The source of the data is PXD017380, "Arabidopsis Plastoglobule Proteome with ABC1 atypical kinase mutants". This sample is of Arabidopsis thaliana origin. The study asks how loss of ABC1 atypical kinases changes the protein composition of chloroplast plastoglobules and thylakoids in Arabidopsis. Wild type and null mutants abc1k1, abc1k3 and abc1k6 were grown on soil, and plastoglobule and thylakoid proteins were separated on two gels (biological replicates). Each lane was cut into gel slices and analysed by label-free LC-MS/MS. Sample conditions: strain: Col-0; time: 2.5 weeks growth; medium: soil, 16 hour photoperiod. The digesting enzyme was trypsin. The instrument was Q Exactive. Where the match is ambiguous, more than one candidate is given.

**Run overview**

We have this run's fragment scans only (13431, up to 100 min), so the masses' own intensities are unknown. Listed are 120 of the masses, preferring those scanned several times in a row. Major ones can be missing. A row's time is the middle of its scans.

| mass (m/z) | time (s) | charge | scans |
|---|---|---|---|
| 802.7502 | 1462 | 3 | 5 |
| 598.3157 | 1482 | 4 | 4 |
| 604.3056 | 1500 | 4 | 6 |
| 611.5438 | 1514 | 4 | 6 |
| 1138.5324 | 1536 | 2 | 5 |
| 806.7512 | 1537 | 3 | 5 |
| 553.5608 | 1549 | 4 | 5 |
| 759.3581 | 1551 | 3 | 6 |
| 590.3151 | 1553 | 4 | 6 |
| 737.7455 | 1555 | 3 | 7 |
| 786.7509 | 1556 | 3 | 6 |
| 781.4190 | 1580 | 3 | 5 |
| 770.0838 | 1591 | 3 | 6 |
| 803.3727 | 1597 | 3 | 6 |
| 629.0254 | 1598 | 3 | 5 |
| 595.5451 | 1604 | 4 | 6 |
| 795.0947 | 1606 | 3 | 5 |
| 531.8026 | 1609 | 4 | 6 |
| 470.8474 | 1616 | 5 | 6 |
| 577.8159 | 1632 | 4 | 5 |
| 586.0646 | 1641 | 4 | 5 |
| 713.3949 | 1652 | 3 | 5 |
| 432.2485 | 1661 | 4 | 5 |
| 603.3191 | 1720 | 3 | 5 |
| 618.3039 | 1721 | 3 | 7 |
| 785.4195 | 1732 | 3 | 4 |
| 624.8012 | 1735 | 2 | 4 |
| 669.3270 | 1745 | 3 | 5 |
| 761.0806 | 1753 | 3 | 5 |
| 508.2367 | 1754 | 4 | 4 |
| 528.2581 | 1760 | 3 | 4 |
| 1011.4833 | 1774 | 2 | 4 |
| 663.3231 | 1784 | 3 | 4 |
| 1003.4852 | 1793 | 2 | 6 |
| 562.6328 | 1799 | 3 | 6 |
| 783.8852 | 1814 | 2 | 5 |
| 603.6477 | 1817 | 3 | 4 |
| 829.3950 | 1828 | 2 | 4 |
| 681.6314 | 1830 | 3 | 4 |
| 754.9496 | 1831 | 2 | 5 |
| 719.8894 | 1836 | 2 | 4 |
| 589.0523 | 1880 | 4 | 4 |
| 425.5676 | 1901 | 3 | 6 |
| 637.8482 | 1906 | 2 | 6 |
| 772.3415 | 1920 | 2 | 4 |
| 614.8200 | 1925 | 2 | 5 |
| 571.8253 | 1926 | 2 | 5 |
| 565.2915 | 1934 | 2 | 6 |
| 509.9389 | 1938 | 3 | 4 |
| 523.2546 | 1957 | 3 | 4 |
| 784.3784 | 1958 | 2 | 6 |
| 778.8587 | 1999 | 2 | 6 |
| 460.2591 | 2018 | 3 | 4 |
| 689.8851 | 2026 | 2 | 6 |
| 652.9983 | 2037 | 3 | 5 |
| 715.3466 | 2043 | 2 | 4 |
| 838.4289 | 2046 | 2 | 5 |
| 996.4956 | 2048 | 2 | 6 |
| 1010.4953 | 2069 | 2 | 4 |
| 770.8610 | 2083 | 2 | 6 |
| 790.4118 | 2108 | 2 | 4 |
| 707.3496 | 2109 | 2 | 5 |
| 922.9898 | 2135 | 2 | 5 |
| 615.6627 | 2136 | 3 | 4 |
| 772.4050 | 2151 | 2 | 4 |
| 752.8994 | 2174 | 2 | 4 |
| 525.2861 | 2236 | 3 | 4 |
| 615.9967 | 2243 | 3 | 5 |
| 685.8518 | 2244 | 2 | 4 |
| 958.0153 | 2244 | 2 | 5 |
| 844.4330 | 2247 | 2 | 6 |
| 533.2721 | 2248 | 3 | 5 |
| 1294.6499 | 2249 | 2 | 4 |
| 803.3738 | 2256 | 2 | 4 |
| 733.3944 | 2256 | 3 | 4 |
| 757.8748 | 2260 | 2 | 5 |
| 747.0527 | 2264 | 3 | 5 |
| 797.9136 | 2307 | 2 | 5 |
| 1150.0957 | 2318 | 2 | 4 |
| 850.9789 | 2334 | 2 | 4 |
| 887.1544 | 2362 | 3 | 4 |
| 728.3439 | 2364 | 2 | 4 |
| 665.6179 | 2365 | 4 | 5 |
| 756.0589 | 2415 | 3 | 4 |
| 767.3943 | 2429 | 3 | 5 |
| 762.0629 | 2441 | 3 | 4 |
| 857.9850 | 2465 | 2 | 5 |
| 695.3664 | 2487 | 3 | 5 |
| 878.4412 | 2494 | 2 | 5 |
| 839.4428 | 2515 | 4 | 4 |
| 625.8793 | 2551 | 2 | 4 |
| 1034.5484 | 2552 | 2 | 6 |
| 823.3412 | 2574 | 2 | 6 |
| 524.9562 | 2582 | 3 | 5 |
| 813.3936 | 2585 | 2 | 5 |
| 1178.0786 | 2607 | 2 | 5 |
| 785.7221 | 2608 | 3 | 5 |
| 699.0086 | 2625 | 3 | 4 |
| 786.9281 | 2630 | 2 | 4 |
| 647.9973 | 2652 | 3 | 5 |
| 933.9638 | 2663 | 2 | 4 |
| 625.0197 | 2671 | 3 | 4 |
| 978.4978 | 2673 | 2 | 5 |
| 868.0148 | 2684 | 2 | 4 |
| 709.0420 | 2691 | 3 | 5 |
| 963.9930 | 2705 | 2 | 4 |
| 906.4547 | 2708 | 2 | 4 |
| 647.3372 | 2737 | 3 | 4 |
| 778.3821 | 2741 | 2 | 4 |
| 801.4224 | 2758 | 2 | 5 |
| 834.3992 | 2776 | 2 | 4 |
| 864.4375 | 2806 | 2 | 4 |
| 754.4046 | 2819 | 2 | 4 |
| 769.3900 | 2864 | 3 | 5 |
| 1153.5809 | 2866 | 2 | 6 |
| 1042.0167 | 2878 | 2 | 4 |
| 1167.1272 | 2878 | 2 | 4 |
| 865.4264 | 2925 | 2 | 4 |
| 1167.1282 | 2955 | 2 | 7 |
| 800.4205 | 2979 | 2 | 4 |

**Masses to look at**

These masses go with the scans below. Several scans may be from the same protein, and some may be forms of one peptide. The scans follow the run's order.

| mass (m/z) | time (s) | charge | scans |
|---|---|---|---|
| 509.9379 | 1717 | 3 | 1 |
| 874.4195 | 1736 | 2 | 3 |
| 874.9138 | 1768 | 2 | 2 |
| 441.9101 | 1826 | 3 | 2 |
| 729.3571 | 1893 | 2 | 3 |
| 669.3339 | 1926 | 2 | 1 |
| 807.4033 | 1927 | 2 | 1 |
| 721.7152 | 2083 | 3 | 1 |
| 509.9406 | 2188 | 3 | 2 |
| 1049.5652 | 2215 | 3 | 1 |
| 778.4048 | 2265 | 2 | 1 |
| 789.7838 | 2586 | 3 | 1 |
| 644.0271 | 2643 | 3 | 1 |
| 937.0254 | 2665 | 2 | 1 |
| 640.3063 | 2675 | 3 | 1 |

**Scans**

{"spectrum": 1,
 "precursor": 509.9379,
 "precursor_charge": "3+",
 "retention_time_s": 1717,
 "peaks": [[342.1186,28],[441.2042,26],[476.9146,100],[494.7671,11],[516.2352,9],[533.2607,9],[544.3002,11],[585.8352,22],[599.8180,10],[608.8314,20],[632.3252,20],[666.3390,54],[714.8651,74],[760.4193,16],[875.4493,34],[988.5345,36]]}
Peak assignments: b4+ at 441.2042, y12+++ at 476.9146, y8++ at 494.7671, y4-NH3+ at 516.2352, y4+ at 533.2607, y9++ at 544.3002, y10-H2O++ at 599.8180, y10++ at 608.8314, y5+ at 632.3252, y11++ at 666.3390, y12++ at 714.8651, y6+ at 760.4193, y7+ at 875.4493, y8+ at 988.5345
Peptide: VPDEVIDKVQEEK [near certain]
Source protein: Sm-like protein LSM4 (LSM4, F4K4E3)

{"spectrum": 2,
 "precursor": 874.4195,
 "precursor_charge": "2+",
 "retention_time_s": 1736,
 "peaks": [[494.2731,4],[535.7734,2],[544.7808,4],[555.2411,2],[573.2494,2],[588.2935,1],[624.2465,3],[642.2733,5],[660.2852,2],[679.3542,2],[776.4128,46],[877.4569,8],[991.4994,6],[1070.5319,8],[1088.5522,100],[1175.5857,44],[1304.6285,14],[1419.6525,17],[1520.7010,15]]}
Peak assignments: y4+ at 494.2731, y10-H2O++ at 535.7734, y10++ at 544.7808, b5-H2O+ at 555.2411, b5+ at 573.2494, y11++ at 588.2935, b6-H2O+ at 642.2733, b6+ at 660.2852, y6+ at 679.3542, y7+ at 776.4128, y8+ at 877.4569, y9+ at 991.4994, y10-H2O+ at 1070.5319, y10+ at 1088.5522, y11+ at 1175.5857, y12+ at 1304.6285, y13+ at 1419.6525, y14+ at 1520.7010
Peptide: LNTDESPNTPGQYGVR [near certain]
Source protein: Thioredoxin M2, chloroplastic (TRXM2, Q9SEU8)

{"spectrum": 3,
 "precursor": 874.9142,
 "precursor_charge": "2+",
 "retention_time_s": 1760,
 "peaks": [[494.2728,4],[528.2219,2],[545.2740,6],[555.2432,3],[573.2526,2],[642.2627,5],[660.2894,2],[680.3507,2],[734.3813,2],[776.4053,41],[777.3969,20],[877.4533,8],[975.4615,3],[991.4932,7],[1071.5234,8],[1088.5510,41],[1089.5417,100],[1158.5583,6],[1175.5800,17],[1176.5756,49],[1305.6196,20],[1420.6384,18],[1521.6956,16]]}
Against scan 2, the neutral mass is about 0.99 Da heavier. Recurring here: that scan's b5+, b6+, y4+, y7+ and y8+. Moved by the same mass, divided by the ion's charge: that scan's y10+ to 1089.5417, y10++ to 545.2740, y11+ to 1176.5756, y12+ to 1305.6196, y13+ to 1420.6384.
Peak assignments: y4+ at 494.2728, y10++ at 545.2740, b5-H2O+ at 555.2432, b5+ at 573.2526, b6+ at 660.2894, y7+ at 776.4053, y8+ at 877.4533, y9-NH3+ at 975.4615, y10-H2O+ at 1071.5234, y10+ at 1089.5417, y11-H2O+ at 1158.5583, y11+ at 1176.5756, y12+ at 1305.6196, y13+ at 1420.6384, y14+ at 1521.6956
Peptide: LNTDESPN(deam)TPGQYGVR [very likely]; LNTDESPNTPGQ(deam)YGVR [long shot]
Source protein: Thioredoxin M2, chloroplastic (TRXM2, Q9SEU8)

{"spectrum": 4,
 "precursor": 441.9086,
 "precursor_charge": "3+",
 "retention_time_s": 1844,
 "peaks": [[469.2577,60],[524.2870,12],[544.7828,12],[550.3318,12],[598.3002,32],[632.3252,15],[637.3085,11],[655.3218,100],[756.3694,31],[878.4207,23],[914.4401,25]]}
Peak assignments: y3+ at 469.2577, b6-H2O+ at 550.3318, y4+ at 598.3002, y5-H2O+ at 637.3085, y5+ at 655.3218, y6+ at 756.3694, y8+ at 914.4401
Peptide: AKPLGTTGEFFR [very likely]
Source protein: NADH dehydrogenase [ubiquinone] 1 beta subcomplex subunit 3-A (At2g02510, O64725) (or a close relative)

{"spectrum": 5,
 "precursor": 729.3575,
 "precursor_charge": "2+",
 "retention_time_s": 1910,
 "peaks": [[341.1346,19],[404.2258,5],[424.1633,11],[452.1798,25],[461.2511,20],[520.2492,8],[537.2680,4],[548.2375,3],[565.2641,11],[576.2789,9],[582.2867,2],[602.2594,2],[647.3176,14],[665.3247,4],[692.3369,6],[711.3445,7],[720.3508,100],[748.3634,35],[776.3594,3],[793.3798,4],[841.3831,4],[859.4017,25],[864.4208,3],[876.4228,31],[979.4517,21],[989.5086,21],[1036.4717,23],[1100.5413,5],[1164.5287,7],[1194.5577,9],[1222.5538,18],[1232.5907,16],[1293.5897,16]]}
Peak assignments: y3+ at 404.2258, b4-NH3+ at 452.1798, y4+ at 461.2511, b5-NH3+ at 565.2641, y5+ at 576.2789, b5+ at 582.2867, y6+ at 647.3176, y12++ at 665.3247, b6-H2O+ at 692.3369, prec-H2O++ at 720.3508, y7+ at 748.3634, b7-H2O+ at 793.3798, y8-NH3+ at 859.4017, b8-H2O+ at 864.4208, y8+ at 876.4228, b9-H2O+ at 979.4517, y9+ at 989.5086, b10-H2O+ at 1036.4717, y10-NH3+ at 1100.5413, b11-H2O+ at 1222.5538, y11+ at 1232.5907, b12-H2O+ at 1293.5897
Peptide: QPDQLQTADGWAK [near certain]
Source protein: Photosystem I reaction center subunit XI, chloroplastic (PSAL, Q9SUI4)

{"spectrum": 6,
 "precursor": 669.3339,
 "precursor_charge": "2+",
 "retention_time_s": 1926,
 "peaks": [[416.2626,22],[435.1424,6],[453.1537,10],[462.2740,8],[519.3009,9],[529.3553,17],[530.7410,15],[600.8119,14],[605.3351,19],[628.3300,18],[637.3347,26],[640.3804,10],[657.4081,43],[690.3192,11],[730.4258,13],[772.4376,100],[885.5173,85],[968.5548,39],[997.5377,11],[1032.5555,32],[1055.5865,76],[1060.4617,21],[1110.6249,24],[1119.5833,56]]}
Peak assignments: y3+ at 416.2626, b4-H2O+ at 435.1424, b4+ at 453.1537, y4+ at 529.3553, prec-CH4SO++ at 637.3347, y5-NH3+ at 640.3804, y5+ at 657.4081, y6+ at 772.4376, y7+ at 885.5173, y8-CH4SO+ at 968.5548, y8+ at 1032.5555, y9-CH4SO+ at 1055.5865, y9+ at 1119.5833
Peptide: M(ox)ASM(ox)IDQLQLR [near certain]
Source protein: Mitochondrial import inner membrane translocase subunit TIM9 (TIM9, Q9XGX9)

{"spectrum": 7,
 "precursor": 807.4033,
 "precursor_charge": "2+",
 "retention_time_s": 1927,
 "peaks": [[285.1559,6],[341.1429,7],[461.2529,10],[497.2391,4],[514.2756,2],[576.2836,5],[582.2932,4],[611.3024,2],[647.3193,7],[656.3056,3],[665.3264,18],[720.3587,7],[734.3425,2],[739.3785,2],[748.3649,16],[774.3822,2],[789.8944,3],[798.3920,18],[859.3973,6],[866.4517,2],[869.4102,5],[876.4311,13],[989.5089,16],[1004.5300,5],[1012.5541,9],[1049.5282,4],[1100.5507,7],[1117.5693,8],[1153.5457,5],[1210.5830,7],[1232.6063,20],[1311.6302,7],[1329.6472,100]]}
Relative to scan 5, the neutral mass is about 156.09 Da heavier. The peaks in common include scan 5's y4+, y5+, y6+, y7+, y8+, y9+, y11+ and y12++.
Peak assignments: b2+ at 285.1559, y4+ at 461.2529, b4+ at 497.2391, y5+ at 576.2836, internal PDQLQ at 582.2932, y6+ at 647.3193, y12++ at 665.3264, b6-H2O+ at 720.3587, b13++ at 734.3425, y7+ at 748.3649, prec-H2O++ at 798.3920, y8-NH3+ at 859.3973, b7+ at 866.4517, y8+ at 876.4311, y9+ at 989.5089, y10-NH3+ at 1100.5507, y10+ at 1117.5693, b10+ at 1153.5457, b11+ at 1210.5830, y11+ at 1232.6063, y12-H2O+ at 1311.6302, y12+ at 1329.6472
Peptide: (fo)-KQPDQLQTADGWAK [likely]; K(fo)QPDQLQTADGWAK [long shot]
Source protein: Photosystem I reaction center subunit XI, chloroplastic (PSAL, Q9SUI4)

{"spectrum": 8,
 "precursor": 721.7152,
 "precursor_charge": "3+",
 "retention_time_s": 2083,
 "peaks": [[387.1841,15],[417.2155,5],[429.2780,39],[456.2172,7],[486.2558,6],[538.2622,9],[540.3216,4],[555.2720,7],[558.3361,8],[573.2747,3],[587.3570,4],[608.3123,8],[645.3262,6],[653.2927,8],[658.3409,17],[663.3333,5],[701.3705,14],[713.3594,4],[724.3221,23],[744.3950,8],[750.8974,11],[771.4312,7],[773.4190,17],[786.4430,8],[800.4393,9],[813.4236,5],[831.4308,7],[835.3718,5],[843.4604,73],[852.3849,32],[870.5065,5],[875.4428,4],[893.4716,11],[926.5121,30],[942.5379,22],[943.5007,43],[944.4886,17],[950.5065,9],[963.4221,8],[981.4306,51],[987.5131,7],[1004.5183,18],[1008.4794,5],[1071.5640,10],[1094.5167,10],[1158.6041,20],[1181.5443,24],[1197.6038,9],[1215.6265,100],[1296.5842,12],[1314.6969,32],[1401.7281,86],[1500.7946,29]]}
Peak assignments: b4-H2O+ at 417.2155, y4+ at 429.2780, y5-H2O+ at 540.3216, y12++ at 608.3123, b6-H2O+ at 645.3262, b6+ at 663.3333, y14++ at 701.3705, b7-H2O+ at 744.3950, y15++ at 750.8974, y7+ at 786.4430, y16++ at 800.4393, b8-H2O+ at 831.4308, y8+ at 843.4604, y18++ at 893.4716, y9+ at 942.5379, b10-H2O+ at 987.5131, y10+ at 1071.5640, y11+ at 1158.6041, y12-H2O+ at 1197.6038, y12+ at 1215.6265, y13+ at 1314.6969, y14+ at 1401.7281, y15+ at 1500.7946
Peptide: YLTGEVVSVGSEVGEVEPGKK [near certain]
Source protein: 10 kDa chaperonin 1, chloroplastic (CPN10-1, Q9M1C2)

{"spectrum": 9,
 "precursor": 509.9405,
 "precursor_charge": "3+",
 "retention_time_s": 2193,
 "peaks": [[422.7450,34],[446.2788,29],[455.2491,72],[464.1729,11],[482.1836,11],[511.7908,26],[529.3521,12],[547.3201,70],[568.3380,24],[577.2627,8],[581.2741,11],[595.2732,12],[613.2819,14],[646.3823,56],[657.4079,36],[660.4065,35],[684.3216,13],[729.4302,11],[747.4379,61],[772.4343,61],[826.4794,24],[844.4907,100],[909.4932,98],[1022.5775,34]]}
Peak assignments: y8++ at 422.7450, y4+ at 446.2788, b5-H2O+ at 482.1836, y5+ at 547.3201, b6-H2O+ at 595.2732, b6+ at 613.2819, y6+ at 660.4065, b7+ at 684.3216, y7-H2O+ at 729.4302, y7+ at 747.4379, y8-H2O+ at 826.4794, y8+ at 844.4907
Peptide: EGEPSIAPSLTLTGR [very likely]
Source protein: Photosystem I reaction center subunit XI, chloroplastic (PSAL, Q9SUI4)

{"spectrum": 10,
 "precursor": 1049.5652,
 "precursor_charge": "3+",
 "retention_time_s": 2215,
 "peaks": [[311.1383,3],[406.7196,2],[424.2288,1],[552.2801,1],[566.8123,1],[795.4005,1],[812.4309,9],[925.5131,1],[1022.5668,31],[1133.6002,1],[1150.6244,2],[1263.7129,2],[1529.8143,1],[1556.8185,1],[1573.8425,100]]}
Peak assignments: b13-NH3+ at 1556.8185, b13+ at 1573.8425
Peptide: (pyro)-QLTQMFLAIIFFHTSEYILAIAIHGASK [toss-up]
Source protein: Protein-S-isoprenylcysteine O-methyltransferase B (ICMTB, Q93W54), if the peptide is right

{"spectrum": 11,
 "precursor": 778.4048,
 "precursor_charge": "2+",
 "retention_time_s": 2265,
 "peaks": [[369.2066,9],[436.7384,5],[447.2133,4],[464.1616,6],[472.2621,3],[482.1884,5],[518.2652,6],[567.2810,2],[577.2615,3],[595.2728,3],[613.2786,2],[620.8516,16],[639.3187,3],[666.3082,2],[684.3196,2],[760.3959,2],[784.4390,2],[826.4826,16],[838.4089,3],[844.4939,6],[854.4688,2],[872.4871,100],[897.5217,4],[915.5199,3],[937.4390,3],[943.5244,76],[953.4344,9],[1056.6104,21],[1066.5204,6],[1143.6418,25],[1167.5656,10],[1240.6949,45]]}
Peak assignments: y9++ at 472.2621, b5-H2O+ at 482.1884, b6-H2O+ at 595.2728, y12++ at 620.8516, b7-H2O+ at 666.3082, b7+ at 684.3196, y8-H2O+ at 854.4688, y8+ at 872.4871, y9+ at 943.5244, y10+ at 1056.6104, y11+ at 1143.6418, y12+ at 1240.6949
Peptide: EGEPSIAPS(fo)LTLTGR [long shot]; EGEPSIAPSLT(fo)LTGR [long shot]; EGEPSIAPSLTLT(fo)GR [long shot]
Source protein: Photosystem I reaction center subunit XI, chloroplastic (PSAL, Q9SUI4), if the peptide is right

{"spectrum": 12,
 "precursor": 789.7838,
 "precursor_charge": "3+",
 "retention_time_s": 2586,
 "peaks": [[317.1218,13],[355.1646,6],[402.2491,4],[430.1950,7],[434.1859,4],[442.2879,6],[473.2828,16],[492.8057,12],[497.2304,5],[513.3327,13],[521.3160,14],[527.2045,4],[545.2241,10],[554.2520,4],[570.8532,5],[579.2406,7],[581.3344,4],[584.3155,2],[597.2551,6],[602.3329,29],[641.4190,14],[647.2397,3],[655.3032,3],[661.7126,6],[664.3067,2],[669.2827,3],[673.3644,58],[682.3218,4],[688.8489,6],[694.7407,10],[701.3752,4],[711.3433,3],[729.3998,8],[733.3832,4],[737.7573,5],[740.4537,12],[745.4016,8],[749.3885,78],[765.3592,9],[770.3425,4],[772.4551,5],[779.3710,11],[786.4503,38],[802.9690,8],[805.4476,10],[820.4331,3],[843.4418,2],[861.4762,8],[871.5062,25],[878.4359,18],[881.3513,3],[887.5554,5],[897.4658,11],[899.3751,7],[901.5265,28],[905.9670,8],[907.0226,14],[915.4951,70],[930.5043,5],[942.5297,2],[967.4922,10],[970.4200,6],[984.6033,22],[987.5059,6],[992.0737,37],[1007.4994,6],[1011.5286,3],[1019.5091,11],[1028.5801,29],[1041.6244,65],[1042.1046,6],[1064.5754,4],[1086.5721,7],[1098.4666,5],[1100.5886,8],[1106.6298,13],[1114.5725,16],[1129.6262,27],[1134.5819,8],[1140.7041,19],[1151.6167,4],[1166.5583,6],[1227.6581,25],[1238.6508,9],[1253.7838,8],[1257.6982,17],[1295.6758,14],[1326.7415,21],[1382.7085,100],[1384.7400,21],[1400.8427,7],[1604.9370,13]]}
Peak assignments: y9++ at 492.8057, y10++ at 521.3160, y11++ at 570.8532, y6+ at 641.4190, y20+++ at 694.7407, y21+++ at 737.7573, b8-H2O+ at 745.4016, y15++ at 802.9690, b9+ at 820.4331, y16++ at 871.5062, y8+ at 887.5554, y17++ at 907.0226, b10+ at 967.4922, y9+ at 984.6033, y19++ at 992.0737, y10+ at 1041.6244, a11+ at 1086.5721, b11+ at 1114.5725, y11+ at 1140.7041, b12+ at 1227.6581, y12+ at 1253.7838, b13+ at 1326.7415, y13+ at 1400.8427, y15+ at 1604.9370
Peptide: GVEVGLAHGFFLVGPFVKAGPLR [near certain]
Source protein: Photosystem I reaction center subunit XI, chloroplastic (PSAL, Q9SUI4)

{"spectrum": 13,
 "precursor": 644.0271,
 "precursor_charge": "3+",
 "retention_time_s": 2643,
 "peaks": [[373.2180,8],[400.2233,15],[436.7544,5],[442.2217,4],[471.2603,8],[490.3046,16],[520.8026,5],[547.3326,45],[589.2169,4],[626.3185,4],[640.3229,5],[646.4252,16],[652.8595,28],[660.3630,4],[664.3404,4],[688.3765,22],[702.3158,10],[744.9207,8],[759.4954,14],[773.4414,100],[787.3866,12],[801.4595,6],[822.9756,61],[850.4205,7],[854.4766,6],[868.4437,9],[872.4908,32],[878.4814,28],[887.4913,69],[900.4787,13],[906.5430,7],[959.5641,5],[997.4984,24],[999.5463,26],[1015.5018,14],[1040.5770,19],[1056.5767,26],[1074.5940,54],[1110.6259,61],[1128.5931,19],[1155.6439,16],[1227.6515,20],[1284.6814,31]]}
Relative to scan 12, this peptide measures about 437.27 Da lighter. Shifted by that mass, divided by the ion's charge: that scan's y9+ to 547.3326 (y5+ here), y16++ to 652.8595 (y11++ here), y17++ to 688.3765 (y12++ here), y19++ to 773.4414 (y14++ here).
Peak assignments: b5+ at 442.2217, y4+ at 490.3046, y5+ at 547.3326, y11++ at 652.8595, y12++ at 688.3765, y13++ at 744.9207, y14++ at 773.4414, y15++ at 822.9756, y16-H2O++ at 878.4814, y16++ at 887.4913, y8+ at 906.5430, y10+ at 1110.6259, b12+ at 1284.6814
Peptide: GVEVGLAH(cam)GFFLVGPFVK [likely]
Source protein: Photosystem I reaction center subunit XI, chloroplastic (PSAL, Q9SUI4), if the peptide is right

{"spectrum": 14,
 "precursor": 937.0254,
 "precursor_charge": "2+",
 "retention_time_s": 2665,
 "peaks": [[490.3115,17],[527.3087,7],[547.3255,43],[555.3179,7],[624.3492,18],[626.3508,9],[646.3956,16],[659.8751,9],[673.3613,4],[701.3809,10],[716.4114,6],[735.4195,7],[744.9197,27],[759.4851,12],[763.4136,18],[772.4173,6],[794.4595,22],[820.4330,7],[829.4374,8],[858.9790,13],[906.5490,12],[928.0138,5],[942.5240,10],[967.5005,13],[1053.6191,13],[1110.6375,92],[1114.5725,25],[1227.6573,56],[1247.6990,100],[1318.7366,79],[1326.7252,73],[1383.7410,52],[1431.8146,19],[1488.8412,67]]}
Relative to scan 12, the neutral mass is about 494.29 Da lighter. Recurring here: that scan's b9+, b10+, b11+, b12+ and b13+. Shifted by that mass: that scan's y10+ to 547.3255 (y5+ here), y11+ to 646.3956 (y6+ here), y12+ to 759.4851 (y7+ here), y13+ to 906.5490 (y8+ here), y15+ to 1110.6375 (y10+ here).
Peak assignments: y9++ at 527.3087, y5+ at 547.3255, b6+ at 555.3179, y11++ at 624.3492, b7+ at 626.3508, y6+ at 646.3956, y12++ at 659.8751, y13++ at 716.4114, a8+ at 735.4195, y14++ at 744.9197, y7+ at 759.4851, b8+ at 763.4136, y15++ at 794.4595, b9+ at 820.4330, y16++ at 858.9790, y8+ at 906.5490, prec-H2O++ at 928.0138, b10+ at 967.5005, y9+ at 1053.6191, y10+ at 1110.6375, b11+ at 1114.5725, b12+ at 1227.6573, y11+ at 1247.6990, y12+ at 1318.7366, b13+ at 1326.7252, b14+ at 1383.7410, y13+ at 1431.8146, y14+ at 1488.8412
Peptide: GVEVGLAHGFFLVGPFVK [near certain]
Source protein: Photosystem I reaction center subunit XI, chloroplastic (PSAL, Q9SUI4)

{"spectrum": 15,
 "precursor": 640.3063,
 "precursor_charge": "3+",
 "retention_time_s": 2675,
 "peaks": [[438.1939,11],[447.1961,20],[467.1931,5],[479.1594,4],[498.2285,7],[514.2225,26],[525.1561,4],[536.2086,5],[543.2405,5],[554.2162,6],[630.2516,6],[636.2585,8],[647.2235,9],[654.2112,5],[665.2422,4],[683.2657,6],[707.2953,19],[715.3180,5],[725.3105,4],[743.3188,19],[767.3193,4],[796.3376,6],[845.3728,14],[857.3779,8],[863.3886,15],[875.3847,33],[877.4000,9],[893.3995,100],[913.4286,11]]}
Peak assignments: y6-H2O+ at 665.2422, y6+ at 683.2657, internal PLE(al)SQQ at 707.2953, b8-H2O+ at 725.3105, b8+ at 743.3188, y7+ at 796.3376, y8-H2O+ at 875.3847, y8+ at 893.3995, b10+ at 913.4286
Peptide: AEAGGDELLGLPLESQQPA + an aluminium ion in place of three protons (+23.958 Da) (site open) [toss-up]
Source protein: Small ribosomal subunit protein uS17c (RPS17, P16180), if the peptide is right

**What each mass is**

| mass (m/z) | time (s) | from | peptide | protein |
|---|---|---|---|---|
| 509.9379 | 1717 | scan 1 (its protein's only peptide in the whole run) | VPDEVIDKVQEEK | LSM4 (rests on one peptide) |
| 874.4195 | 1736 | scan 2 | LNTDESPNTPGQYGVR | TRXM2 |
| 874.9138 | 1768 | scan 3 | LNTDESPN(deam)TPGQYGVR (site uncertain) | TRXM2 |
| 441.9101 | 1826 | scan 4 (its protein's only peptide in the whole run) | AKPLGTTGEFFR | At2g02510 (or a close relative) (rests on one peptide) |
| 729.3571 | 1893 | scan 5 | QPDQLQTADGWAK | PSAL |
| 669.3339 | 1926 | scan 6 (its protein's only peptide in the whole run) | M(ox)ASM(ox)IDQLQLR | TIM9 (rests on one peptide) |
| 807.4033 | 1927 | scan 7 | (fo)-KQPDQLQTADGWAK (site uncertain) | PSAL |
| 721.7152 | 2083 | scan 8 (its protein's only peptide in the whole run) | YLTGEVVSVGSEVGEVEPGKK | CPN10-1 (rests on one peptide) |
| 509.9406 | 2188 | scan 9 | EGEPSIAPSLTLTGR | PSAL |
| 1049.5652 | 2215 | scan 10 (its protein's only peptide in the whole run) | (pyro)-QLTQMFLAIIFFHTSEYILAIAIHGASK (only a guess) | ICMTB, if the peptide is right (rests on one peptide) |
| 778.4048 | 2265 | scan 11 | EGEPSIAPS(fo)LTLTGR (only a guess) | PSAL, if the peptide is right |
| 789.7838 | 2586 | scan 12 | GVEVGLAHGFFLVGPFVKAGPLR | PSAL |
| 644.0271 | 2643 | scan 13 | GVEVGLAH(cam)GFFLVGPFVK (uncertain) | PSAL, if the peptide is right |
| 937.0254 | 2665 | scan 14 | GVEVGLAHGFFLVGPFVK | PSAL |
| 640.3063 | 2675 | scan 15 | AEAGGDELLGLPLESQQPA with an aluminium ion in place of three protons (+23.958 Da); the site is not settled (only a guess) | RPS17, if the peptide is right |

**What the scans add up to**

- Scans 5, 7, 9, 12 and 14: 5 peptides of Photosystem I reaction center subunit XI, chloroplastic (PSAL, Q9SUI4). These scans cover residues 104-126, 160-174 and 176-189 of its 219 residues. Scans 11 and 13 may belong here too.